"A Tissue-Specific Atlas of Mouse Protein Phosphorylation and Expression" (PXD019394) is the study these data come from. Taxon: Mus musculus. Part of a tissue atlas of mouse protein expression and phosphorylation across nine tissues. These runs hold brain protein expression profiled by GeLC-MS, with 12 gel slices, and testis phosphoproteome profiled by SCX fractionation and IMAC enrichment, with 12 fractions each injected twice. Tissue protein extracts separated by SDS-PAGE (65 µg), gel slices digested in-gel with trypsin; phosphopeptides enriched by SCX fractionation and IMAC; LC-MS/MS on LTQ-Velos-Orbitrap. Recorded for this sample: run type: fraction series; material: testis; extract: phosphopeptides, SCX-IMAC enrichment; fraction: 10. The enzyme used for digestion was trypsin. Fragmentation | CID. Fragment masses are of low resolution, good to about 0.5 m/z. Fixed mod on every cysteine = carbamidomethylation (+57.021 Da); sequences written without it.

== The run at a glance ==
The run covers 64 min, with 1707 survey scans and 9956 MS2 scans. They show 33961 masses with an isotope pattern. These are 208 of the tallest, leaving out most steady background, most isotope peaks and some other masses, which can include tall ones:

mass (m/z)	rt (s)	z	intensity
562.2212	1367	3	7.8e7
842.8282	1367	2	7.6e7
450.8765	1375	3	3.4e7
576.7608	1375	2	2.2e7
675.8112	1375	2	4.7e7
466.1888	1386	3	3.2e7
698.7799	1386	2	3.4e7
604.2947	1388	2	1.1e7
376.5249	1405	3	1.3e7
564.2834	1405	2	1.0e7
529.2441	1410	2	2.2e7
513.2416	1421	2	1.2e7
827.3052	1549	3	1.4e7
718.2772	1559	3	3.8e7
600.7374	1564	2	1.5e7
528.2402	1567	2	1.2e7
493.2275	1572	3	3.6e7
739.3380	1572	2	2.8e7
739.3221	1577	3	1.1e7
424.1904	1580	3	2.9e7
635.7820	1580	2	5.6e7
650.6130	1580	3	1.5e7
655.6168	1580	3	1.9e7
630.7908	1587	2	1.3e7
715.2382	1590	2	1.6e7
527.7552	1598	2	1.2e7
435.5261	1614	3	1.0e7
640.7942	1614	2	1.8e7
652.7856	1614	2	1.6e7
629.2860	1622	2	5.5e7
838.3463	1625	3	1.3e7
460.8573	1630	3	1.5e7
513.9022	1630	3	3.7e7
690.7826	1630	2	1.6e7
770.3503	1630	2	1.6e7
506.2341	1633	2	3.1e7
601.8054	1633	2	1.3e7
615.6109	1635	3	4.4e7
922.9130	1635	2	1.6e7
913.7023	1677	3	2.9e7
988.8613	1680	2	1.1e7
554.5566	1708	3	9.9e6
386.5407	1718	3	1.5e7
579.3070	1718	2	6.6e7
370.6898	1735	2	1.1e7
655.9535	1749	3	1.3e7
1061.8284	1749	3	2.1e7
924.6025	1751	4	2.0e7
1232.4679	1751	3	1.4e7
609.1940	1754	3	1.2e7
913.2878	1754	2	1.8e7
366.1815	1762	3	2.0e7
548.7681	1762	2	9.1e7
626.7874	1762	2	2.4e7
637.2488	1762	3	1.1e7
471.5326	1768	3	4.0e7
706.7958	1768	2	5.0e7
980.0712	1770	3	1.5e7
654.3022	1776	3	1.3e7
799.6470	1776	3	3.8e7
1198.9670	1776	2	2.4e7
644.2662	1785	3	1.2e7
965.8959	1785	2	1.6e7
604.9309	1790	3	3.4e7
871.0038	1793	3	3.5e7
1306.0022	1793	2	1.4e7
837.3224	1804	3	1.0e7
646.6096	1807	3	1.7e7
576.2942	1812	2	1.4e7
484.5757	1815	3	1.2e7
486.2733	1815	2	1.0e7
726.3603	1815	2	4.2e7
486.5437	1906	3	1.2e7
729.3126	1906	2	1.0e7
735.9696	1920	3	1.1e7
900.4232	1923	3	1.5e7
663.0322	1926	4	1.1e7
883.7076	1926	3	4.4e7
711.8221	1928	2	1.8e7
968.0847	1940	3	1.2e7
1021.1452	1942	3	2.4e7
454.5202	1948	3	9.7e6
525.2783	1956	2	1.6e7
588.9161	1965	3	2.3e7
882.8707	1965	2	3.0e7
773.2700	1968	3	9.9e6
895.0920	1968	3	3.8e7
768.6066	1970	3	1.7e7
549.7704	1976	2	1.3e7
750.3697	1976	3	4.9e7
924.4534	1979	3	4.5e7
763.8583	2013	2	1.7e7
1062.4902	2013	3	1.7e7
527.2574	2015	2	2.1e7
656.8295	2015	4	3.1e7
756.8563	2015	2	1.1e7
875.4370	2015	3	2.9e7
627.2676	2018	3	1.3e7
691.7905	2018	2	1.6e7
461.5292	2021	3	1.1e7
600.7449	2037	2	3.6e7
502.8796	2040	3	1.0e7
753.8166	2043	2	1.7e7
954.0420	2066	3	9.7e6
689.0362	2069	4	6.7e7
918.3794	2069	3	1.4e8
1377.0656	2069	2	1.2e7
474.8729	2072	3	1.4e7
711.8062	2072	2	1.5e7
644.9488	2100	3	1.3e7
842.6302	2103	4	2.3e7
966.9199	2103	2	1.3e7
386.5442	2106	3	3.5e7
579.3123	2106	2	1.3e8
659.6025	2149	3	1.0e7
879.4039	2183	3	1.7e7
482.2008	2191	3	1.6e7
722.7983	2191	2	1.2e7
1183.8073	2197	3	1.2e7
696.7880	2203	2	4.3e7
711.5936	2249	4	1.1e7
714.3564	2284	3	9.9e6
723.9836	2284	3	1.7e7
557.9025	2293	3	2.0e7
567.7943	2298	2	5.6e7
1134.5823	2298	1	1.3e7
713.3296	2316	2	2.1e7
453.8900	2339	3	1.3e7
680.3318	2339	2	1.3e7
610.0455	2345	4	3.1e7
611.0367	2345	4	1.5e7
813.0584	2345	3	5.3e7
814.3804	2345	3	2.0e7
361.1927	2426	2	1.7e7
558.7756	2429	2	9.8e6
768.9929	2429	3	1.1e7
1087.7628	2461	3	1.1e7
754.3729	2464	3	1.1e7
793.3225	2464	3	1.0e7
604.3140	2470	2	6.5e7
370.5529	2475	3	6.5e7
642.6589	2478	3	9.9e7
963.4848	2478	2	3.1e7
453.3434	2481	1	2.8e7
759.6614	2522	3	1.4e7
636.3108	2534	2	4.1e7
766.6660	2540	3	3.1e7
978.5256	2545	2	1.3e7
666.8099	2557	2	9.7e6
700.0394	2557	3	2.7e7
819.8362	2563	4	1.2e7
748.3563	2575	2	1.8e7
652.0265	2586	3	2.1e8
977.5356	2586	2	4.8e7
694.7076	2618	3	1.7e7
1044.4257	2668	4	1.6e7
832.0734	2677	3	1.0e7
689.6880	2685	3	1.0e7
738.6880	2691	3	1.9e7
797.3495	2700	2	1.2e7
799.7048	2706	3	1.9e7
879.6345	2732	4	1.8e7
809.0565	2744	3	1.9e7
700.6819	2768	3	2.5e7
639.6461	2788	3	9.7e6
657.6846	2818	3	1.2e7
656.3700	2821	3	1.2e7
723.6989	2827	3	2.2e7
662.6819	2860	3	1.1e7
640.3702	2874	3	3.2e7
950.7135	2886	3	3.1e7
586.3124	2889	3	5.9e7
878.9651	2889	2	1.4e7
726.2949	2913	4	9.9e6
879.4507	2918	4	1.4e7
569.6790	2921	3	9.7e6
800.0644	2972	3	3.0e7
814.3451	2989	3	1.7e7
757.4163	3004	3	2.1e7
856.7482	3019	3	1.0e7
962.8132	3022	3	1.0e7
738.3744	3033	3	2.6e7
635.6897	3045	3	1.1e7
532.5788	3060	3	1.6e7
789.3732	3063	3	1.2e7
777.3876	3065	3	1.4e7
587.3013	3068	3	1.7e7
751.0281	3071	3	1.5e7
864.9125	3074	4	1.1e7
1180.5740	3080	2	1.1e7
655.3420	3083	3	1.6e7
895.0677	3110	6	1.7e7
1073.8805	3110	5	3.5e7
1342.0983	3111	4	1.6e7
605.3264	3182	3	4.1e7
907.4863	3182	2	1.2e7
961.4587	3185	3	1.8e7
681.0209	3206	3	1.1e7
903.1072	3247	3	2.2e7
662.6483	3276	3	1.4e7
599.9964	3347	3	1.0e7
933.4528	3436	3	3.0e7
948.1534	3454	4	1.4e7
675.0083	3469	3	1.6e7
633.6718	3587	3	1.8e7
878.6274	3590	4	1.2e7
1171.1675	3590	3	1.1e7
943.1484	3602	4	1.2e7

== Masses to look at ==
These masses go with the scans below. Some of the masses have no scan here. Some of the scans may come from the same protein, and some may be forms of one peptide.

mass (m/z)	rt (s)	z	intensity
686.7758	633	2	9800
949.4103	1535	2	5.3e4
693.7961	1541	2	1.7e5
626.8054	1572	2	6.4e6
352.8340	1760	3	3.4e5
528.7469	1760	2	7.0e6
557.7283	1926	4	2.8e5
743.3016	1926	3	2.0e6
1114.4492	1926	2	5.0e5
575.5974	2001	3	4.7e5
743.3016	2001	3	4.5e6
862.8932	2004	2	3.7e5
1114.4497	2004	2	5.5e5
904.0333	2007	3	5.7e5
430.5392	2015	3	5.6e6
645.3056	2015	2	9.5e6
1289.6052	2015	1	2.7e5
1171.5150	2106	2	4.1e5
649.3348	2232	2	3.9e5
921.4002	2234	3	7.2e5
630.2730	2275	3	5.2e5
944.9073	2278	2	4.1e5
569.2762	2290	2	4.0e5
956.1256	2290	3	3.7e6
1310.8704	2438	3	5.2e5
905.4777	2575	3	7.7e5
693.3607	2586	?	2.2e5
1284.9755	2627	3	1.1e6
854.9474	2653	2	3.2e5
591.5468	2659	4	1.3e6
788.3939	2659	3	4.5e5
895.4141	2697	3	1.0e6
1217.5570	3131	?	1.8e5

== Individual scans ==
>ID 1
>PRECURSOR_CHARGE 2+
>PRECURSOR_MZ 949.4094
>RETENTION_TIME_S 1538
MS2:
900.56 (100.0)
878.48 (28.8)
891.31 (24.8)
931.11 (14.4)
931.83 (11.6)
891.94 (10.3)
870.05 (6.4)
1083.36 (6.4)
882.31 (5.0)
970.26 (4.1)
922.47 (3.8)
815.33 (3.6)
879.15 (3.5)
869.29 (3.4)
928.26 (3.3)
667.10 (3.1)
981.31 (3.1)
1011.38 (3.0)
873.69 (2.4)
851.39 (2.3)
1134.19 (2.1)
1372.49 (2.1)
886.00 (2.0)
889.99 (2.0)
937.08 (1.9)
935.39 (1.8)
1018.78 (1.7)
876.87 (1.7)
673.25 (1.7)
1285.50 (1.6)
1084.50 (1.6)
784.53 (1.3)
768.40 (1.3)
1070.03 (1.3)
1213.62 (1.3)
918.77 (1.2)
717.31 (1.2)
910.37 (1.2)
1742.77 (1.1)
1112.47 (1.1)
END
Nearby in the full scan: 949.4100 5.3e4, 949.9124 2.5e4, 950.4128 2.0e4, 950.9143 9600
Matches:
  RTTS(ph)SSDLTTTSSSSGSR | very weak, 35%
  RT(ph)TSSSDLTTTSSSSGSR | very weak, 20%
  RTT(ph)SSSDLTTTSSSSGSR | very weak, 15%
  RTTSS(ph)SDLTTTSSSSGSR | very weak, 15%
From: DDB1- and CUL4-associated factor 10 (Dcaf10, A2AKB9)
Peak assignments, assuming the first: p-H3PO4++ (900.56), b9-H3PO4 (931.11), y11 (1083.36), y10 (970.26), b7 (815.33), y9 (869.29), b8 (928.26), y7 (667.10), b9-H2O (1011.38), y9-H2O (851.39), y14 (1372.49), y11 M+1 (1084.50), b7-H3PO4 (717.31)

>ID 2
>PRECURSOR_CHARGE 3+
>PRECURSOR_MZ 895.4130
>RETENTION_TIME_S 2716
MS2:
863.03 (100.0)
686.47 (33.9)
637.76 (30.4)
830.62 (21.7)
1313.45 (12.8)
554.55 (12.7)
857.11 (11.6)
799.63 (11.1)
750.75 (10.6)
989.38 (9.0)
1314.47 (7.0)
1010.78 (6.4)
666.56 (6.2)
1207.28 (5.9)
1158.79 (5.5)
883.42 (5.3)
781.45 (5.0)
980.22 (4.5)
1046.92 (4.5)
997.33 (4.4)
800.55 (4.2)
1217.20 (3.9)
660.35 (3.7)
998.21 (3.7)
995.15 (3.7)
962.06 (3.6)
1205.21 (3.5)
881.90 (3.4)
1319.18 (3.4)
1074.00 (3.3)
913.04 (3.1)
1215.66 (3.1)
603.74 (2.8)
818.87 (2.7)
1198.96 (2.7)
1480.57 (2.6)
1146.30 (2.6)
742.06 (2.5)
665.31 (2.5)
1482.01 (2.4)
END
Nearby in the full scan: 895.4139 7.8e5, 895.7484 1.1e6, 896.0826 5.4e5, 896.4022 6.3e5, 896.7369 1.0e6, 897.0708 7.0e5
Matches:
  HEDLVAPSAS(ph)PEPS(ph)PPQPLFRPR | weak, 60%
  HEDLVAPS(ph)ASPEPS(ph)PPQPLFRPR | very weak, 35%
From: Histone-lysine N-methyltransferase SETD1B (Setd1b, Q8CFT2)
Peak assignments, assuming the first: p-H3PO4+++ (863.03), y11++ (686.47), y10++ or y11-H3PO4++ (637.76), b12 (1313.45), y9++ (554.55), y13++ (799.63), y12++ or y13-H3PO4++ (750.75), b10-H3PO4 (989.38), b12 M+1 (1314.47), y18-H3PO4++ (997.33), y16-H3PO4++ (913.04), b12-H3PO4 (1215.66), b6 (665.31)

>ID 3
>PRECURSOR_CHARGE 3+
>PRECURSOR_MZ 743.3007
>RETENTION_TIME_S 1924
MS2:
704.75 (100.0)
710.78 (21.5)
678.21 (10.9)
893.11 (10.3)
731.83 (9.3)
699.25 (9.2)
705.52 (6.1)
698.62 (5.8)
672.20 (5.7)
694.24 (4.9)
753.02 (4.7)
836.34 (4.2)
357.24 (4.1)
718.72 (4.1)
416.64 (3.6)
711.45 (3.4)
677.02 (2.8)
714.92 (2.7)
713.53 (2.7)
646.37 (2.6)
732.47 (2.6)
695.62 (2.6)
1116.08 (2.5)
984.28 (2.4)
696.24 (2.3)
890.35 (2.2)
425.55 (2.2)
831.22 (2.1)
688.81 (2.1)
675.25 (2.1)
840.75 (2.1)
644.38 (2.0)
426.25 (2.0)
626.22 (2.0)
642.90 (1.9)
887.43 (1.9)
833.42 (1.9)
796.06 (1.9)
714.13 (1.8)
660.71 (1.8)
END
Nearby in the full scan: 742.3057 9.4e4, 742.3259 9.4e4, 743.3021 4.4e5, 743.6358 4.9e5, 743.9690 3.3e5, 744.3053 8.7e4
Matches:
  EANELS(ph)DS(ph)AGEDHPAELRK | strong, 90%
From: ATPase MORC2A (Morc2a, Q69ZX6)
Peak assignments: p-H3PO4+++ (710.78), y15++ (893.11), y13++ (753.02), y14++ (836.34), y6++ (357.24), y6 (713.53), y12-H3PO4++ (646.37), b6-H3PO4 (626.22)

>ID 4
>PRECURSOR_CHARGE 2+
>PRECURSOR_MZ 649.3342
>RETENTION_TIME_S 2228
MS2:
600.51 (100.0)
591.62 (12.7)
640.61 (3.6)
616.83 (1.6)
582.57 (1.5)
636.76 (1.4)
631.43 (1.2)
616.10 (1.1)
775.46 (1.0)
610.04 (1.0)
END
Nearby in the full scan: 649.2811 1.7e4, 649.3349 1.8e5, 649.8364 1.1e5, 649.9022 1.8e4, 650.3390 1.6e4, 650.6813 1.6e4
Matches:
  RVS(ph)TLANTLSR | very weak, 25%
  RVSTLANTLS(ph)R | very weak, 15%
  RVST(ph)LANTLSR | very weak, 10%
  RVSTLANT(ph)LSR | very weak, 5%
From: Isoform 3 of Perilipin-1 (Plin1, Q8CGN5-3) (or a close relative), if the peptide is right
Peak assignments, assuming the first: p-H3PO4++ (600.51), p-H2O++ (640.61)

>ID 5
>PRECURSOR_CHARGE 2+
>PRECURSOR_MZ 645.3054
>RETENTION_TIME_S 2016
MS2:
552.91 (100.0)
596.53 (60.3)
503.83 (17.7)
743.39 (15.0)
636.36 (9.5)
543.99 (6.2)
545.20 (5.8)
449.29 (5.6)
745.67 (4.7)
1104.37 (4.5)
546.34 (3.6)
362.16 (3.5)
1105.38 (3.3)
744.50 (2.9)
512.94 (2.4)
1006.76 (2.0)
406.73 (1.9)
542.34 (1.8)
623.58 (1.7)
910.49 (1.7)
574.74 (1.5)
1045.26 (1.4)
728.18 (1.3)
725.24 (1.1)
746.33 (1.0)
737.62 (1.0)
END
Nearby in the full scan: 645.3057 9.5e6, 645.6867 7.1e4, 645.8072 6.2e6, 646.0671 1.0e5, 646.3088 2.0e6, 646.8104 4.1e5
Matches:
  GKPPS(ph)PTPWSR | very strong, 98%
From: Centrosomal protein CCDC61 (Ccdc61, Q3UJV1)
Peak assignments: y9++ (552.91), p-H3PO4++ (596.53), y9-H3PO4++ (503.83), y6 (743.39), p-H2O++ (636.36), y9-H2O++ (543.99), b5-H3PO4 (449.29), y9 (1104.37), b4-H2O (362.16), y9 M+1 (1105.38), y9-H3PO4 (1006.76)

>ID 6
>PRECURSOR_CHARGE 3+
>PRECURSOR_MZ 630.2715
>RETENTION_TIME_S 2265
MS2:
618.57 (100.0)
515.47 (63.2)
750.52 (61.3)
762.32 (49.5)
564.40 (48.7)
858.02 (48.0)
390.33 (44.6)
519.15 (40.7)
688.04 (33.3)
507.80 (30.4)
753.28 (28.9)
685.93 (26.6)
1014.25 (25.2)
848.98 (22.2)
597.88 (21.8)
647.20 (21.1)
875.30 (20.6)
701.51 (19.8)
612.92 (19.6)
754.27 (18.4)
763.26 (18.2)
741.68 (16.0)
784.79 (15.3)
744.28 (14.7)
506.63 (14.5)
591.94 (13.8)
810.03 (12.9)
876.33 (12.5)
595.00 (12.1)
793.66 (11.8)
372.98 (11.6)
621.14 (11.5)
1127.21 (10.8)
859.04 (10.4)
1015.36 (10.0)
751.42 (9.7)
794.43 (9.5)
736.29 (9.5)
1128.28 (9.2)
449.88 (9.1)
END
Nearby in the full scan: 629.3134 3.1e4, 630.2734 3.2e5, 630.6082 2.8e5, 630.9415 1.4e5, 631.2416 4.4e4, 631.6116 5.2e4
Matches:
  KGSES(ph)PNSFLDQESQR | moderate, 70%
  KGS(ph)ESPNSFLDQESQR | very weak, 20%
  KGSESPNS(ph)FLDQESQR | very weak, 10%
From: Connector enhancer of kinase suppressor of ras 3 (Cnksr3, Q8BMA3)
Peak assignments, assuming the first: b10-H3PO4++ (515.47), b13++ (750.52), y6 (762.32), b10++ (564.40), b15++ (858.02), y4 (519.15), b9++ (507.80), b12++ (685.93), b9 (1014.25), b15-H2O++ (848.98), p-H3PO4+++ (597.88), y5 (647.20), y7 (875.30), b13-H3PO4++ (701.51), y6 M+1 (763.26), b13-NH3++ or b13-H2O++ (741.68), b14-H2O++ (784.79), y12++ or y6-H2O (744.28), y7 M+1 (876.33), b14++ (793.66), b9 M+1 (1015.36)

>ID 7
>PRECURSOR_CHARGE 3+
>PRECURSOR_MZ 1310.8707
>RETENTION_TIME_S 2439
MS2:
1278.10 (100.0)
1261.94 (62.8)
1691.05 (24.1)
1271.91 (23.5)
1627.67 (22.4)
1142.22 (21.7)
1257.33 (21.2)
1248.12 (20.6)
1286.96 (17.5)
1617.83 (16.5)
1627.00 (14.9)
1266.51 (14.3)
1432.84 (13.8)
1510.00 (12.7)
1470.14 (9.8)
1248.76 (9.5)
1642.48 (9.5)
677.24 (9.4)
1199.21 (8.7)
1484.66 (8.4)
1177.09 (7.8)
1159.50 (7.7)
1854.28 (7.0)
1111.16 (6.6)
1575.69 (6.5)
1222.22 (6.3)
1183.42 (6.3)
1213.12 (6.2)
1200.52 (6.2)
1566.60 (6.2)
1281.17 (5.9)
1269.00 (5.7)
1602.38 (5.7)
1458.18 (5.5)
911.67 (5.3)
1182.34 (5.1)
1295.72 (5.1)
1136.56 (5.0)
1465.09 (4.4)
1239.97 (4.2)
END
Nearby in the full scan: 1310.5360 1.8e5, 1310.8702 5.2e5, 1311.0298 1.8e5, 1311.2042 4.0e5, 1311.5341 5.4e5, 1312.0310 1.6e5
Matches:
  HSTPSNSSNPSGPPS(ph)PNS(ph)PHRSQLPMEGLDQPSCDA with an M+1 precursor | very weak, 25%
  HSTPSNSSNPSGPPSPNS(ph)PHRS(ph)QLPMEGLDQPSCDA with an M+1 precursor | very weak, 10%
  HSTPSNSSNPS(ph)GPPSPNS(ph)PHRSQLPMEGLDQPSCDA with an M+1 precursor | very weak, 5%
  HSTPSNSSNPSGPPS(ph)PNSPHRS(ph)QLPMEGLDQPSCDA with an M+1 precursor | very weak, 5%
From: Serine/threonine-protein kinase MRCK beta (Cdc42bpb, Q7TT50), if the peptide is right
Peak assignments, assuming the first: p-H3PO4+++ (1278.10), b32-H3PO4++ or b31++ (1691.05), b21++ (1142.22), b24-H3PO4++ (1257.33), b30++ (1627.00), y13 (1432.84), y27++ (1510.00), b31-H3PO4++ (1642.48), y6 (677.24), b27++ (1484.66), y21-H3PO4++ (1159.50), b34-H2O++ (1854.28), y20-H3PO4++ (1111.16), b23-H3PO4++ (1200.52), y28++ (1566.60), b35+++ (1281.17)

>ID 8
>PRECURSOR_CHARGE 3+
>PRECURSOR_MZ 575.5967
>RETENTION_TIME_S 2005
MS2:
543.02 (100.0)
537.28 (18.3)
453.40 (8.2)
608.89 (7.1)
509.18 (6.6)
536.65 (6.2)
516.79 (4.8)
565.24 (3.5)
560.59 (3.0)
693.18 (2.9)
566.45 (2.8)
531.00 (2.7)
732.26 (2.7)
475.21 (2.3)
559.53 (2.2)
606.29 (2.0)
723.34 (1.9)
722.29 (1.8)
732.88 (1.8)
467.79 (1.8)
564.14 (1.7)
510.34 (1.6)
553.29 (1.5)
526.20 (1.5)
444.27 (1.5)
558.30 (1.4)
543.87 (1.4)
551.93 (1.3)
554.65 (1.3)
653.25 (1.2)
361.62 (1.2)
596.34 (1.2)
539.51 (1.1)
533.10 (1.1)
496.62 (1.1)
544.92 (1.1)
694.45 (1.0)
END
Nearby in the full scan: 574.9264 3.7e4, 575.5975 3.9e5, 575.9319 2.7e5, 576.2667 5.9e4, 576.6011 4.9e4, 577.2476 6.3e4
Matches:
  VRGPVSGS(ph)PDSMNVSR | very strong, 98%
From: Inhibitor of nuclear factor kappa-B kinase subunit beta (Ikbkb, O88351)
Peak assignments: p-H3PO4+++ (543.02), y8++ (453.40), y11++ (608.89), b5 (509.18), y10++ (565.24), y6 (693.18), b14++ (732.26), y4 (475.21), y5 (606.29), b5 M+1 (510.34)

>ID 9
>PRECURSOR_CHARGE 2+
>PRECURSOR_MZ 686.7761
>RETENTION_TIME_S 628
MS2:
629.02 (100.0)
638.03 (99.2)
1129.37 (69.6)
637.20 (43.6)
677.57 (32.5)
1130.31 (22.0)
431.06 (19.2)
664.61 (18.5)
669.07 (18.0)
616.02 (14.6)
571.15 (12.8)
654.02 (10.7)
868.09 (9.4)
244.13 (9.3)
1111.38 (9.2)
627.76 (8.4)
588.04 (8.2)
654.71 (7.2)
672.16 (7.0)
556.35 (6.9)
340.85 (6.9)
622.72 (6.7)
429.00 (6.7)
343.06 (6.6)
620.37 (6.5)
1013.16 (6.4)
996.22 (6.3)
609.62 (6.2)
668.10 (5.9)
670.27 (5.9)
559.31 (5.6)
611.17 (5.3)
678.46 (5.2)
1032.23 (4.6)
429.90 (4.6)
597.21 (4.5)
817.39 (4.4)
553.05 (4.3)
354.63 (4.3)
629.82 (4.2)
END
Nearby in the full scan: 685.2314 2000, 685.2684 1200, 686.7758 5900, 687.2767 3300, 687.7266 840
Matches:
  TCDEGSS(ph)PSKPK | weak, 55%
  TCDEGS(ph)SPSKPK | very weak, 20%
  TCDEGSSPS(ph)KPK | very weak, 10%
  T(ph)CDEGSSPSKPK | very weak, 5%
From: NK-tumor recognition protein (Nktr, P30415)
Peak assignments, assuming the first: p-H3PO4++ (638.03), b10 (1129.37), p-H2O++ (677.57), b10 M+1 (1130.31), y2 or b2-H2O (244.13), y10 or b10-H2O (1111.38), y5 (556.35), y9 (996.22), b7 (817.39)

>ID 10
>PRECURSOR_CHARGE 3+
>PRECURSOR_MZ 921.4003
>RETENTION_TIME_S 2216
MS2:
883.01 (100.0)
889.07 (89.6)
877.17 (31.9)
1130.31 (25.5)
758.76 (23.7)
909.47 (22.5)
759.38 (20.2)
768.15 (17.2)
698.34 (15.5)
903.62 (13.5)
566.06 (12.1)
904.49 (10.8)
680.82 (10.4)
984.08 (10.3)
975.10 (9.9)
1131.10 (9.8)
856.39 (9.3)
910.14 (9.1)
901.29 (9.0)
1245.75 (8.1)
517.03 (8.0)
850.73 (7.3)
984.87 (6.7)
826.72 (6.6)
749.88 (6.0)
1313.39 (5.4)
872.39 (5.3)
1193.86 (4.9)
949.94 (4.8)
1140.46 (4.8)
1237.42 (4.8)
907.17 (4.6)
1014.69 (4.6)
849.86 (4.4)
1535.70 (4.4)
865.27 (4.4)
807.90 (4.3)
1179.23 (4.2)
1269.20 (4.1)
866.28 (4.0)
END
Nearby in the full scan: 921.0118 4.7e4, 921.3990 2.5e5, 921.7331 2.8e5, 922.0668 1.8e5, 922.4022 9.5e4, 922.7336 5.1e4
Matches:
  HTEDT(ph)ISVASSLHSSPPAS(ph)PQNSPR | very weak, 15%
  HTEDTIS(ph)VASSLHSSPPAS(ph)PQNSPR | very weak, 15%
  HT(ph)EDTISVASSLHSSPPAS(ph)PQNSPR | very weak, 10%
  HTEDTISVAS(ph)SLHSSPPAS(ph)PQNSPR | very weak, 5%
From: Rap guanine nucleotide exchange factor (GEF) 6 (Rapgef6, Q5NCJ1), if the peptide is right
Peak assignments, assuming the first: p-H3PO4+++ (889.07), y10 (1130.31), b6-H2O (759.38), b15-H3PO4++ (768.15), y6 (698.34), y10++ or b5-H3PO4 (566.06), b13-H3PO4++ (680.82), b19-H3PO4++ (984.08), y18-H3PO4++ (901.29), b24-H3PO4++ (1245.75), y24++ (1313.39), y21++ (1140.46), b15-H2O++ (807.90)

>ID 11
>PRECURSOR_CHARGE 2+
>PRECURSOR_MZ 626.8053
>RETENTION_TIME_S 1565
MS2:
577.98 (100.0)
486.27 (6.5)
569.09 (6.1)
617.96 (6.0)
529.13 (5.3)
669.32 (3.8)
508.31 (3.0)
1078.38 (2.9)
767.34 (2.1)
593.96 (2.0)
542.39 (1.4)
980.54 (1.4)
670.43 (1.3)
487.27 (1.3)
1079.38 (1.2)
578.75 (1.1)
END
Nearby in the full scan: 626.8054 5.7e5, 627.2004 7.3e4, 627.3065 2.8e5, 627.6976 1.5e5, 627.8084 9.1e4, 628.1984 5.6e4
Matches:
  VASVSRS(ph)PVDR | weak, 40%
  VAS(ph)VSRSPVDR | very weak, 10%
  VASVS(ph)RSPVDR | very weak, 10%
From: Centromere protein C (Cenpc, P49452), if the peptide is right
Peak assignments, assuming the first: p-H3PO4++ (577.98), y4 (486.27), p-H2O++ (617.96), b7-H3PO4 (669.32), b10 (1078.38), b7 (767.34), b10-H3PO4 (980.54), b7-H3PO4 M+1 (670.43), y4 M+1 (487.27), b10 M+1 (1079.38)

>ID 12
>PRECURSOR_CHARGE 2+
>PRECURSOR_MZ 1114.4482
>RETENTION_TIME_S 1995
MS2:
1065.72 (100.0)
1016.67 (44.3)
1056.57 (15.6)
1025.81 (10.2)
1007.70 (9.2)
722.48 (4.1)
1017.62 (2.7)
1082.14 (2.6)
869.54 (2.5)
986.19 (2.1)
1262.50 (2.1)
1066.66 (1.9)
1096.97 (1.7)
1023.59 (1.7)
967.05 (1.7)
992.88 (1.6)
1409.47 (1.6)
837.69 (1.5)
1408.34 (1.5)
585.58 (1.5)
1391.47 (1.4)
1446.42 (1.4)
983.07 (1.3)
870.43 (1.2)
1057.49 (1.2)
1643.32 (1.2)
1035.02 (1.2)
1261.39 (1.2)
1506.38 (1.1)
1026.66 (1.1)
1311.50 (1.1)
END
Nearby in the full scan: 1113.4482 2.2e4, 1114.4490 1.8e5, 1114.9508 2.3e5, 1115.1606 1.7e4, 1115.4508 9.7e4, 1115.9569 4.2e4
Matches:
  KEANELS(ph)DS(ph)AGEDHPAELR | strong, 90%
From: ATPase MORC2A (Morc2a, Q69ZX6)
Peak assignments: p-H3PO4++ (1065.72), y6 (722.48), b8-H3PO4 (869.54), y17++ (986.19), b11 (1262.50), b8-H3PO4 M+1 (870.43)

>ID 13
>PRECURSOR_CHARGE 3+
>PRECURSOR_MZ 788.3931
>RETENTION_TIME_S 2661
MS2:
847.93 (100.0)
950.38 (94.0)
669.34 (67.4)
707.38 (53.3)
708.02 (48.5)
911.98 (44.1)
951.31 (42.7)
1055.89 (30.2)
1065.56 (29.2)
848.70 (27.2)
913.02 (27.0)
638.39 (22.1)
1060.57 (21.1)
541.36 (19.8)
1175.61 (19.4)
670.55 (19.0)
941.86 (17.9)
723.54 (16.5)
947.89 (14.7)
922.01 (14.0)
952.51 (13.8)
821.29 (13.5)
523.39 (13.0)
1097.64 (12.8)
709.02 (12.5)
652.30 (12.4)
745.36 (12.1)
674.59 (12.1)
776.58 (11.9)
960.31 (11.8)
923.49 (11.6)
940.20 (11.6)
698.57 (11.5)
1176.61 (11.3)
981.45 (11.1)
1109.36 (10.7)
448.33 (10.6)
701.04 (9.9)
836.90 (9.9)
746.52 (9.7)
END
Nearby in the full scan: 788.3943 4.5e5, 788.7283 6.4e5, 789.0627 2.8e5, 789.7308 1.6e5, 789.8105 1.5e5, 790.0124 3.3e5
Matches:
  PRDDVFGYPQQFEDKPPLSK | very strong, 99%
From: Ubiquitin carboxyl-terminal hydrolase 9X (Usp9x, P70398)
Peak assignments: b14++ (847.93), b8 (950.38), y6 (669.34), y12++ (707.38), b15++ (911.98), b8 M+1 (951.31), y18++ (1055.89), b18++ (1065.56), y9 (1060.57), y5 (541.36), b10 (1175.61), y5-H2O (523.39), b11++ or y6-NH3 (652.30), b16++ (960.31), b10 M+1 (1176.61), b19++ (1109.36)

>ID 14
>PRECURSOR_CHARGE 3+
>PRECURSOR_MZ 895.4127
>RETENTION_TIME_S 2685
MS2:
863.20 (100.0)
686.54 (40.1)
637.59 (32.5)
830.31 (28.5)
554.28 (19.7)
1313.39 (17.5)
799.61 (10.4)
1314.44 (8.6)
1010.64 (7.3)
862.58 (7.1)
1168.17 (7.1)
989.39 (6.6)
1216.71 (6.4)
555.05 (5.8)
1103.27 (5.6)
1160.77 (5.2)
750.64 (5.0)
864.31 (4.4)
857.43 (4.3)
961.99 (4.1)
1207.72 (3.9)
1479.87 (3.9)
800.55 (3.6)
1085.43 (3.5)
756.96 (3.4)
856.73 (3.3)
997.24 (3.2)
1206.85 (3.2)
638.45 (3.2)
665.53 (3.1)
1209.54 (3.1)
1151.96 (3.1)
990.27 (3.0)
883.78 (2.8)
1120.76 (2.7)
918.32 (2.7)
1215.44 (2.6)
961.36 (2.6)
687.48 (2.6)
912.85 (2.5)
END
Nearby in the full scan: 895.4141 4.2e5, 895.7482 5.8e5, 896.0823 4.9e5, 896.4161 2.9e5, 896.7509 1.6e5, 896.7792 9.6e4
Matches:
  HEDLVAPSAS(ph)PEPS(ph)PPQPLFRPR | strong, 85%
  HEDLVAPS(ph)ASPEPS(ph)PPQPLFRPR | very weak, 15%
From: Histone-lysine N-methyltransferase SETD1B (Setd1b, Q8CFT2)
Peak assignments, assuming the first: p-H3PO4+++ (863.20), y11++ (686.54), y11-H3PO4++ (637.59), y9++ (554.28), b12 (1313.39), y13++ (799.61), b12 M+1 (1314.44), b10-H3PO4 (989.39), y20-H3PO4++ (1103.27), y21-H3PO4++ (1160.77), y18-H3PO4++ (997.24), y21++ (1209.54), y20++ (1151.96), b10-H3PO4 M+1 (990.27), y15++ (918.32), b12-H3PO4 (1215.44), y16-H3PO4++ (912.85)

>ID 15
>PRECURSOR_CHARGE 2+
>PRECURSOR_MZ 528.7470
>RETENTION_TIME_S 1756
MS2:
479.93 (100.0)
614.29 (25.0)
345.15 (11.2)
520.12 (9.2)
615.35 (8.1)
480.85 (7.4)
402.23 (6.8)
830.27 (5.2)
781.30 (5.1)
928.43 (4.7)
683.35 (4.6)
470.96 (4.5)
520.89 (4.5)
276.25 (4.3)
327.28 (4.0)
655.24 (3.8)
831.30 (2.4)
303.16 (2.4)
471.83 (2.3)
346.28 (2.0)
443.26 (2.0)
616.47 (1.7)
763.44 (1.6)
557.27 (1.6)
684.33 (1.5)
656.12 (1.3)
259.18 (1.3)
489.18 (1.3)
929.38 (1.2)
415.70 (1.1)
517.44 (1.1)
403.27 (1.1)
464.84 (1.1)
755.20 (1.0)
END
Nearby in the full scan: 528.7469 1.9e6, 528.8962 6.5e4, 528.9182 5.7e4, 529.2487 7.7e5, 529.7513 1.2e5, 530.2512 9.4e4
Matches:
  KFS(ph)PDVQR | very strong, 99%
From: Ubiquitin-conjugating enzyme E2 T (Ube2t, Q9CQ37)
Peak assignments: p-H3PO4++ (479.93), y5 (614.29), b3-H3PO4 (345.15), y5 M+1 (615.35), y3 (402.23), y7-H3PO4 (830.27), y6 (781.30), y7 (928.43), y6-H3PO4 (683.35), b2 (276.25), b5 (655.24), y7-H3PO4 M+1 (831.30), y2 (303.16), b5-H3PO4 (557.27), y6-H3PO4 M+1 (684.33), b5 M+1 (656.12), y7 M+1 (929.38), y3 M+1 (403.27)

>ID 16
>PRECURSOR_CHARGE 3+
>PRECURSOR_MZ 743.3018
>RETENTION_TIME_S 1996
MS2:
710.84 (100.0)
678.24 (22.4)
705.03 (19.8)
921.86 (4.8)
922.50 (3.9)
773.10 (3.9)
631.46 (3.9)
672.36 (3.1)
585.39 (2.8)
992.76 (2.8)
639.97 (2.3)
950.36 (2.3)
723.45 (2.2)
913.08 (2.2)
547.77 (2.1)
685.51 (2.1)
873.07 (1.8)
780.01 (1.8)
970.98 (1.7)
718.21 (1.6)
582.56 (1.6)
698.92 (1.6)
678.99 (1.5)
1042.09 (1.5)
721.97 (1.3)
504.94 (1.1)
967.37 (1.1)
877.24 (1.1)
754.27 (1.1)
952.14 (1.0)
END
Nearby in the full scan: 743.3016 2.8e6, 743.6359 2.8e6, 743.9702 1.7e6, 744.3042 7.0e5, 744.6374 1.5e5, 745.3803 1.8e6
Matches:
  KEANELS(ph)DS(ph)AGEDHPAELR | very strong, 99%
From: ATPase MORC2A (Morc2a, Q69ZX6)
Peak assignments: p-H3PO4+++ (710.84), b13-H3PO4++ (705.03), b17-H3PO4++ (921.86), y11++ (631.46), y5 (585.39), y12-H3PO4++ (639.97), y13-H3PO4++ (723.45), y10++ (547.77)

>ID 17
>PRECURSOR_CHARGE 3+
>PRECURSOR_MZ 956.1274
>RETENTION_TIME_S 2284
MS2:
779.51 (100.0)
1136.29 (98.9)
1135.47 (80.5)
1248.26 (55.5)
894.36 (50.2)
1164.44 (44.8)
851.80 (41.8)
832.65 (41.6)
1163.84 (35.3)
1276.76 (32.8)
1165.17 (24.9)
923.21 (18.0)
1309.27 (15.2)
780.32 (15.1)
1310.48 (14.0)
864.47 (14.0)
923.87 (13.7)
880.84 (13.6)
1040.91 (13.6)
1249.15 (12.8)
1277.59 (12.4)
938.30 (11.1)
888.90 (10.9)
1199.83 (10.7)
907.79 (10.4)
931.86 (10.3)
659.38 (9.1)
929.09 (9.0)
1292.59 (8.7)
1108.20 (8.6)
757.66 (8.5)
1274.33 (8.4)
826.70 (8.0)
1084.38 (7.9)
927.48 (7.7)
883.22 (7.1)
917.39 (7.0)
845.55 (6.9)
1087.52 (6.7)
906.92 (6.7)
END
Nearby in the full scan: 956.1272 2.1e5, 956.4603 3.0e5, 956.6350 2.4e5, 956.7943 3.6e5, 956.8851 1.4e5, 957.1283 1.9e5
Matches:
  GEQGPAGPP(ox)GFQGLP(ox)GPSGTTGEVGKP(ox)GER | very weak, 35%
From: Collagen alpha-2(I) chain (Col1a2, Q01149), if the peptide is right
Peak assignments: y16++ (779.51), y23++ (1135.47), y26++ (1248.26), y28+++ (894.36), y24++ (1164.44), y27+++ or b19-H2O++ (851.80), b18++ or y26+++ (832.65), y27++ (1276.76), b10 or y18++ (864.47), y25++ (1199.83), y6 (659.38), b14-NH3 (1292.59), y23+++ (757.66), y9-NH3 (927.48), y22++ (1087.52)

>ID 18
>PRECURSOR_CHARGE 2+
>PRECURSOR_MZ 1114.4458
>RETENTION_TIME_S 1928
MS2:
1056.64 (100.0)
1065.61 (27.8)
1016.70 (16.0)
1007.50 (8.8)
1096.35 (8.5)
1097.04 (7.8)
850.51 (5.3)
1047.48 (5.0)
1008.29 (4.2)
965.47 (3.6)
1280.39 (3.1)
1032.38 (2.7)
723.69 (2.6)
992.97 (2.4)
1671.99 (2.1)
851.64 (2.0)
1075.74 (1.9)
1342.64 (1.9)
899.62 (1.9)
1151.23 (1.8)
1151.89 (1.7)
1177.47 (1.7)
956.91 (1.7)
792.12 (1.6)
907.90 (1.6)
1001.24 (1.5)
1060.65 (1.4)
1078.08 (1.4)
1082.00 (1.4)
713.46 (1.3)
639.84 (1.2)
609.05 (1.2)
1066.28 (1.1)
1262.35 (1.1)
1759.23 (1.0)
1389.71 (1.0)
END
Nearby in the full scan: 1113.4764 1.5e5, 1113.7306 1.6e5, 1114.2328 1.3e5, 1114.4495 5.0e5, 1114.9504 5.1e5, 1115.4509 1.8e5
Matches:
  EANELS(ph)DS(ph)AGEDHPAELRK | very strong, 99%
From: ATPase MORC2A (Morc2a, Q69ZX6)
Peak assignments: p-H3PO4++ (1065.61), y7 (850.51), y8 (965.47), b12-H3PO4 (1280.39), b18-H2O++ (1032.38), y7 M+1 (851.64), y6 (713.46)

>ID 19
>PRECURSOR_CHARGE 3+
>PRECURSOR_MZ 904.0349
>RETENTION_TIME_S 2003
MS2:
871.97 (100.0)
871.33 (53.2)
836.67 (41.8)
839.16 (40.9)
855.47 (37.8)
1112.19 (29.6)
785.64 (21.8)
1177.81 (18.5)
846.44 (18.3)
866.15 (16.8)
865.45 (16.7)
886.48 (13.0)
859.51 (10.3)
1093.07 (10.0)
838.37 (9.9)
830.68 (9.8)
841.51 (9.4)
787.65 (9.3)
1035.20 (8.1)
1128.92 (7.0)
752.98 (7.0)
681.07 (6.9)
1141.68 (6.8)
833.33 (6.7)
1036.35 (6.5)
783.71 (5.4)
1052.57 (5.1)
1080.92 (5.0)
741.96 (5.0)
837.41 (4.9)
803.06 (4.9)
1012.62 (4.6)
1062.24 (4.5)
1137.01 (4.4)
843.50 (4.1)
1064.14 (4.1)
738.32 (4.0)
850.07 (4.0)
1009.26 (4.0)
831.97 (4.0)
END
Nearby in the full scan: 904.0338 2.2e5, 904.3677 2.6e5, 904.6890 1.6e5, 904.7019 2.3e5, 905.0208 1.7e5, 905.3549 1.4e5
Matches:
  LS(ph)KSGSEDEMKDADES(ph)PGSGDAPLK | very weak, 30%
  LSKS(ph)GSEDEMKDADES(ph)PGSGDAPLK | very weak, 25%
  LSKSGS(ph)EDEMKDADES(ph)PGSGDAPLK | very weak, 20%
From: Calmegin (Clgn, P52194), if the peptide is right
Peak assignments, assuming the first: p-H3PO4+++ (871.33), b24+++ (855.47), b22++ (1177.81), b16-H3PO4++ (886.48), b21-H3PO4++ (1093.07), y9 (841.51), b14++ (787.65), b13-H3PO4++ (681.07), b15-H3PO4++ (803.06), b18++ (1012.62), b14-H3PO4++ (738.32)

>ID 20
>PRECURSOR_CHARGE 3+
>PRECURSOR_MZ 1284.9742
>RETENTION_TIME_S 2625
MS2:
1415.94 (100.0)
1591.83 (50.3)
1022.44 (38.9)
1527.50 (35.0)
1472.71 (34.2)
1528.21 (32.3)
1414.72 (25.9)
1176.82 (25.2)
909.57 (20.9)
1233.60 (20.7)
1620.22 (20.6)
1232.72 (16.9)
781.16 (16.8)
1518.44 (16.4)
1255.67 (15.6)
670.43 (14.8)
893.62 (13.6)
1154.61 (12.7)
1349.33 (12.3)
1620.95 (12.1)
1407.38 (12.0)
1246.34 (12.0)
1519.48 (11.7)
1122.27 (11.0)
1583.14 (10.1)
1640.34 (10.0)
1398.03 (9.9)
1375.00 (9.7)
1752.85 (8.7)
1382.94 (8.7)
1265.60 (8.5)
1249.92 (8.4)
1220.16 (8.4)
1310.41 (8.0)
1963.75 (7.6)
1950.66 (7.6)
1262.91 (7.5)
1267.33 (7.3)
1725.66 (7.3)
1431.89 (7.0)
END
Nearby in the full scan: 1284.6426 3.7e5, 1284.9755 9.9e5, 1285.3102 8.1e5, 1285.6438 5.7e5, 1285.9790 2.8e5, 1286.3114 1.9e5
Matches:
  KGSPDQPQALPLPEQAQEQAQEQAQEQVQPKPLES with an M+1 precursor | strong, 85%
From: Apolipoprotein A-IV (Apoa4, P06728)
Peak assignments: y25++ (1415.94), b29++ (1591.83), b19++ or b10 (1022.44), b28++ (1527.50), y26++ (1472.71), b9 (909.57), y29++ (1620.22), b12 (1232.72), y6 (670.43), b17++ (893.62), y10 (1154.61), b30++ (1640.34), b32++ (1752.85), y11-NH3 (1265.60), b34+++ or b23++ (1249.92)

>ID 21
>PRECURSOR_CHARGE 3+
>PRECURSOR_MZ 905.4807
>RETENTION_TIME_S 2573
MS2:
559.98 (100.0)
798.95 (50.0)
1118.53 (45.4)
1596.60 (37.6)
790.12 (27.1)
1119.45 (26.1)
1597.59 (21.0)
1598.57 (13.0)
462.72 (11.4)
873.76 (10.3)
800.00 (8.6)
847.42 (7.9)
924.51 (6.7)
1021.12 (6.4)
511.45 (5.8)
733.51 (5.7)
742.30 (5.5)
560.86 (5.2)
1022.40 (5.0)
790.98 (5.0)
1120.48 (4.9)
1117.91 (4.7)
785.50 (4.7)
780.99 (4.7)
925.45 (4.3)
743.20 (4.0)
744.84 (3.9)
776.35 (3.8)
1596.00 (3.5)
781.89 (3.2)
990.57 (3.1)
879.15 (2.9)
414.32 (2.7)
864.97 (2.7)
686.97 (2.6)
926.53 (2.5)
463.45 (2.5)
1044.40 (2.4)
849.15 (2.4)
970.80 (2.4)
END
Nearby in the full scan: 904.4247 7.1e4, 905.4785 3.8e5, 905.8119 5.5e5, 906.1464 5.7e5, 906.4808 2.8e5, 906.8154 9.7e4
Matches:
  LIHSGTGLLDTCSQIPPPPPSSAVAAK | weak, 60%
From: Isoform D of Cytosolic acyl coenzyme A thioester hydrolase (Acot7, Q91V12-4), if the peptide is right
Peak assignments: y12++ (559.98), b15++ (798.95), y12 (1118.53), b15 (1596.60), b15-H2O++ (790.12), y12 M+1 (1119.45), b15 M+1 (1597.59), y10++ (462.72), b16++ (847.42), y10 (924.51), y11++ (511.45), b14++ (742.30), y10 M+1 (925.45), y9++ (414.32), y21-H2O++ (1044.40)

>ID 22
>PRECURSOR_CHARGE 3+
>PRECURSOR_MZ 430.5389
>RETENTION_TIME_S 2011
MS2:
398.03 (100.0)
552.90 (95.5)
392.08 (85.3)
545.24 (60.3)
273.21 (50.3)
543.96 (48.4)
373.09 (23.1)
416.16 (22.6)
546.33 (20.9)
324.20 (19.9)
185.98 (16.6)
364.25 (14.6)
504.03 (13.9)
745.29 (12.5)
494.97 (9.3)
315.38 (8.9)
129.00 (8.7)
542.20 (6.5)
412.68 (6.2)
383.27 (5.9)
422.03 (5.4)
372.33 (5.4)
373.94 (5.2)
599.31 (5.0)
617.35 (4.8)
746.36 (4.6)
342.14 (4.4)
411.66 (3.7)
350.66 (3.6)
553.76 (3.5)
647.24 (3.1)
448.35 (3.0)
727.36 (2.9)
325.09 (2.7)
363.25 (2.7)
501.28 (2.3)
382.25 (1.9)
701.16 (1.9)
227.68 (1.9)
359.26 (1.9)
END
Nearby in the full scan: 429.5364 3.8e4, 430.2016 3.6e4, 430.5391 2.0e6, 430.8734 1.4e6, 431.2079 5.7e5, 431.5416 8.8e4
Matches:
  GKPPS(ph)PTPWSR | very strong, 98%
From: Centrosomal protein CCDC61 (Ccdc61, Q3UJV1)
Peak assignments: p-H3PO4+++ (398.03), y9++ (552.90), y4 (545.24), y4++ (273.21), b7++ or b8-H3PO4++ (373.09), y4 M+1 (546.33), b2 (185.98), b7-H2O++ (364.25), y8++ or y9-H3PO4++ (504.03), b7 (745.29), b8-H2O++ (412.68), y6++ (372.33), b7 M+1 (746.36), y10+++ (411.66), b7-H3PO4 (647.24), y3 (448.35), b7-H2O (727.36)

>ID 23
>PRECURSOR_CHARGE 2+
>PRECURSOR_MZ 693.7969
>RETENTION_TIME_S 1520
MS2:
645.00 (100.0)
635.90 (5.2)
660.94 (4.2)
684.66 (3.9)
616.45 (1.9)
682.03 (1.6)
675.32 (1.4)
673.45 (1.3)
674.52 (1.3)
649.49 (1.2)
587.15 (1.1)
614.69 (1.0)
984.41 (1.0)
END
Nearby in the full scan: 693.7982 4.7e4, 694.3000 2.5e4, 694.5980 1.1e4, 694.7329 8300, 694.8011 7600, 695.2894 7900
Matches:
  SQERDALS(ph)DSAK | weak, 60%
  SQERDALSDS(ph)AK | very weak, 25%
From: Golgb1 protein (Golgb1, B2RWW2)
Peak assignments, assuming the first: p-H3PO4++ (645.00), p-H2O++ (684.66), y7-H3PO4 (673.45), b9-H3PO4 (984.41)

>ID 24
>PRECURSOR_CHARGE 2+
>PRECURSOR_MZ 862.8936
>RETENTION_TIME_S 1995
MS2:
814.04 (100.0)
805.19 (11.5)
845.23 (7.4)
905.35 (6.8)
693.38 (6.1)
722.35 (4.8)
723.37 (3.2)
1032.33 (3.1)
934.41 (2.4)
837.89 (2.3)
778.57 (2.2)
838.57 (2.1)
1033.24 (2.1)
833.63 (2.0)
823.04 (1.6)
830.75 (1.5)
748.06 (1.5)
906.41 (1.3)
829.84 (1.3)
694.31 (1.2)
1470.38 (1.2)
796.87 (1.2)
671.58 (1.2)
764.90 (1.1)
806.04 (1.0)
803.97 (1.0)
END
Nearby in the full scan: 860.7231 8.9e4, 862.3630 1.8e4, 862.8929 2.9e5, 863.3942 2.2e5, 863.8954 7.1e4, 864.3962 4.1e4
Matches:
  VRGPVSGS(ph)PDSMNVSR | weak, 50%
  VRGPVS(ph)GSPDSMNVSR | very weak, 5%
From: Inhibitor of nuclear factor kappa-B kinase subunit beta (Ikbkb, O88351), if the peptide is right
Peak assignments, assuming the first: p-H3PO4++ (814.04), y15-NH3++ (805.19), y8 (905.35), y6 (693.38), b8-H3PO4 (722.35), b10 (1032.33), b10-H3PO4 (934.41), b10 M+1 (1033.24), y8 M+1 (906.41), y6 M+1 (694.31)

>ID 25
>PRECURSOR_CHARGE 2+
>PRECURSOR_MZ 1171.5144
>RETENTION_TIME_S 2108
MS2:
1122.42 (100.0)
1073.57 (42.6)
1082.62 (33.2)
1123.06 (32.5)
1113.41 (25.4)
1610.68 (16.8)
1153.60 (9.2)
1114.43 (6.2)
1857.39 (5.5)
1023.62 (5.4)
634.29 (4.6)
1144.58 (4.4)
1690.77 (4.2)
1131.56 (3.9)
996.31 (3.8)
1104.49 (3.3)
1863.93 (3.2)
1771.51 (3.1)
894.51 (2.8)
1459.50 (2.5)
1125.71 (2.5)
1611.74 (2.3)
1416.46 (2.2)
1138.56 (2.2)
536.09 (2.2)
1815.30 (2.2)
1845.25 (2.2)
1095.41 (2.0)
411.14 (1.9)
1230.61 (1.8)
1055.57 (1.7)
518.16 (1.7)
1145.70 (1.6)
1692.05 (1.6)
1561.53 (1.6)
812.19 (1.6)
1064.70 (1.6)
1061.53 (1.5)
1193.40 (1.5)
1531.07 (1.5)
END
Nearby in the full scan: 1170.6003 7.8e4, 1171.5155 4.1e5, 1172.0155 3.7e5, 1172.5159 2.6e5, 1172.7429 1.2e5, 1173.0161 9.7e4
Matches:
  RQS(ph)IS(ph)PPYKEPSAYQSSTR | strong, 85%
From: Cyclin-dependent kinase 12 (Cdk12, Q14AX6)
Peak assignments: p-H3PO4++ (1122.42), y14 (1610.68), b5-H3PO4 (634.29), y9 (996.31), y14 M+1 (1611.74), y12 (1416.46)

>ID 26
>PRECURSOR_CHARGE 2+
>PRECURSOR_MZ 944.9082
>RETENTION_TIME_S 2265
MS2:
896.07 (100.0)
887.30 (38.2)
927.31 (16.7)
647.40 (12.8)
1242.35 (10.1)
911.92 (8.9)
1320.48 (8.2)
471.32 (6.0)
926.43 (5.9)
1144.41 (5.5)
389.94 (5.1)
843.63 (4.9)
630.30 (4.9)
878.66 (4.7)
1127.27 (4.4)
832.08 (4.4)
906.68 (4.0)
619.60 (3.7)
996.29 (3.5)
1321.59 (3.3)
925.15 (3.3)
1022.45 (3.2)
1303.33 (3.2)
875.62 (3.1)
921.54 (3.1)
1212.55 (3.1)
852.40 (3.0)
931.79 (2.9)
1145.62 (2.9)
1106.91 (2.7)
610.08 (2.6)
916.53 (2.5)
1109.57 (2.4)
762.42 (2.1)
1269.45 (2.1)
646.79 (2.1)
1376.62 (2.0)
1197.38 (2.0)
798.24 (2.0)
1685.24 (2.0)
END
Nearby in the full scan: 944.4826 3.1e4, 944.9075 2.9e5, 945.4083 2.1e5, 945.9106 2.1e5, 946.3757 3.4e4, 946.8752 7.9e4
Matches:
  KGSES(ph)PNSFLDQESQR | moderate, 80%
  KGS(ph)ESPNSFLDQESQR | very weak, 20%
From: Connector enhancer of kinase suppressor of ras 3 (Cnksr3, Q8BMA3)
Peak assignments, assuming the first: p-H3PO4++ (896.07), y5 (647.40), b11 (1242.35), y11 (1320.48), b5-H3PO4 (471.32), b11-H3PO4 (1144.41), y3 (389.94), y5-NH3 (630.30), b10 (1127.27), b9-H2O (996.29), y11 M+1 (1321.59), y8 (1022.45), y11-NH3 (1303.33), y14++ (852.40), b9-H3PO4 (916.53), y6 (762.42)

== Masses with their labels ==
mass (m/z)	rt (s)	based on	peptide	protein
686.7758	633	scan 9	TCDEGSS(ph)PSKPK (site uncertain)	Nktr
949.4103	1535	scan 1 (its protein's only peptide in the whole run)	RTTS(ph)SSDLTTTSSSSGSR (site uncertain)	Dcaf10 (rests on one peptide)
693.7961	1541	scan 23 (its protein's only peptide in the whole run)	SQERDALS(ph)DSAK (site uncertain)	Golgb1 (rests on one peptide)
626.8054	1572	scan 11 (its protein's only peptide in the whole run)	VASVSRS(ph)PVDR (only a guess)	Cenpc, if the peptide is right (rests on one peptide)
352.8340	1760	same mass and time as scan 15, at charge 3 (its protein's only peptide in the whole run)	KFS(ph)PDVQR	Ube2t (rests on one peptide)
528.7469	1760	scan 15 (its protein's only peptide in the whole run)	KFS(ph)PDVQR	Ube2t (rests on one peptide)
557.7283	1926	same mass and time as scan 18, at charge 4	EANELS(ph)DS(ph)AGEDHPAELRK	Morc2a
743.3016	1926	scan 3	EANELS(ph)DS(ph)AGEDHPAELRK	Morc2a
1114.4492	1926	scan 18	EANELS(ph)DS(ph)AGEDHPAELRK	Morc2a
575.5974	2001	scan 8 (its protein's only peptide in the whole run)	VRGPVSGS(ph)PDSMNVSR	Ikbkb (rests on one peptide)
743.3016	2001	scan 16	KEANELS(ph)DS(ph)AGEDHPAELR	Morc2a
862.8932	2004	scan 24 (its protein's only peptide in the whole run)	VRGPVSGS(ph)PDSMNVSR (uncertain)	Ikbkb, if the peptide is right (rests on one peptide)
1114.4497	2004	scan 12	KEANELS(ph)DS(ph)AGEDHPAELR	Morc2a
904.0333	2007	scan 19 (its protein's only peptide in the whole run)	LS(ph)KSGSEDEMKDADES(ph)PGSGDAPLK (only a guess)	Clgn, if the peptide is right (rests on one peptide)
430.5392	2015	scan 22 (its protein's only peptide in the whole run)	GKPPS(ph)PTPWSR	Ccdc61 (rests on one peptide)
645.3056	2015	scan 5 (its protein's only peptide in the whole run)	GKPPS(ph)PTPWSR	Ccdc61 (rests on one peptide)
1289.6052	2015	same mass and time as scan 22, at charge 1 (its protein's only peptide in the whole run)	GKPPS(ph)PTPWSR	Ccdc61 (rests on one peptide)
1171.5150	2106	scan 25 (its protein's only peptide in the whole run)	RQS(ph)IS(ph)PPYKEPSAYQSSTR	Cdk12 (rests on one peptide)
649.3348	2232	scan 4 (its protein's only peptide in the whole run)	RVS(ph)TLANTLSR (only a guess)	Plin1 (or a close relative), if the peptide is right (rests on one peptide)
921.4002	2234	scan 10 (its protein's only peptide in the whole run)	HTEDT(ph)ISVASSLHSSPPAS(ph)PQNSPR (only a guess)	Rapgef6, if the peptide is right (rests on one peptide)
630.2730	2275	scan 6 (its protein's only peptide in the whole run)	KGSES(ph)PNSFLDQESQR (site uncertain)	Cnksr3 (rests on one peptide)
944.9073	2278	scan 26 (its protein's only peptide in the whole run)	KGSES(ph)PNSFLDQESQR (site uncertain)	Cnksr3 (rests on one peptide)
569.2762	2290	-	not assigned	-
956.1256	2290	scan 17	GEQGPAGPP(ox)GFQGLP(ox)GPSGTTGEVGKP(ox)GER (only a guess)	Col1a2, if the peptide is right
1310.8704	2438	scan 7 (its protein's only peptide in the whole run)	HSTPSNSSNPSGPPS(ph)PNS(ph)PHRSQLPMEGLDQPSCDA with an M+1 precursor (only a guess)	Cdc42bpb, if the peptide is right (rests on one peptide)
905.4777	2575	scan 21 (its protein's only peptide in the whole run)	LIHSGTGLLDTCSQIPPPPPSSAVAAK (uncertain)	Acot7, if the peptide is right (rests on one peptide)
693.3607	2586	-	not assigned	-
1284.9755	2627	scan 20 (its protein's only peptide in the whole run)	KGSPDQPQALPLPEQAQEQAQEQAQEQVQPKPLES with an M+1 precursor	Apoa4 (rests on one peptide)
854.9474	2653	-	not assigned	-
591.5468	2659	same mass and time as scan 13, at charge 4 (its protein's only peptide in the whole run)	PRDDVFGYPQQFEDKPPLSK	Usp9x (rests on one peptide)
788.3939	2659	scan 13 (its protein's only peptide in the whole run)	PRDDVFGYPQQFEDKPPLSK	Usp9x (rests on one peptide)
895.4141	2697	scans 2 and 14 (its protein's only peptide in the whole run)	HEDLVAPSAS(ph)PEPS(ph)PPQPLFRPR (site uncertain)	Setd1b (rests on one peptide)
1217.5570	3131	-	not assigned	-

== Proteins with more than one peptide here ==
- Scans 3, 12, 16 and 18: 2 peptides of ATPase MORC2A (Morc2a, Q69ZX6). These scans cover residues 769-788 of its 1030 residues.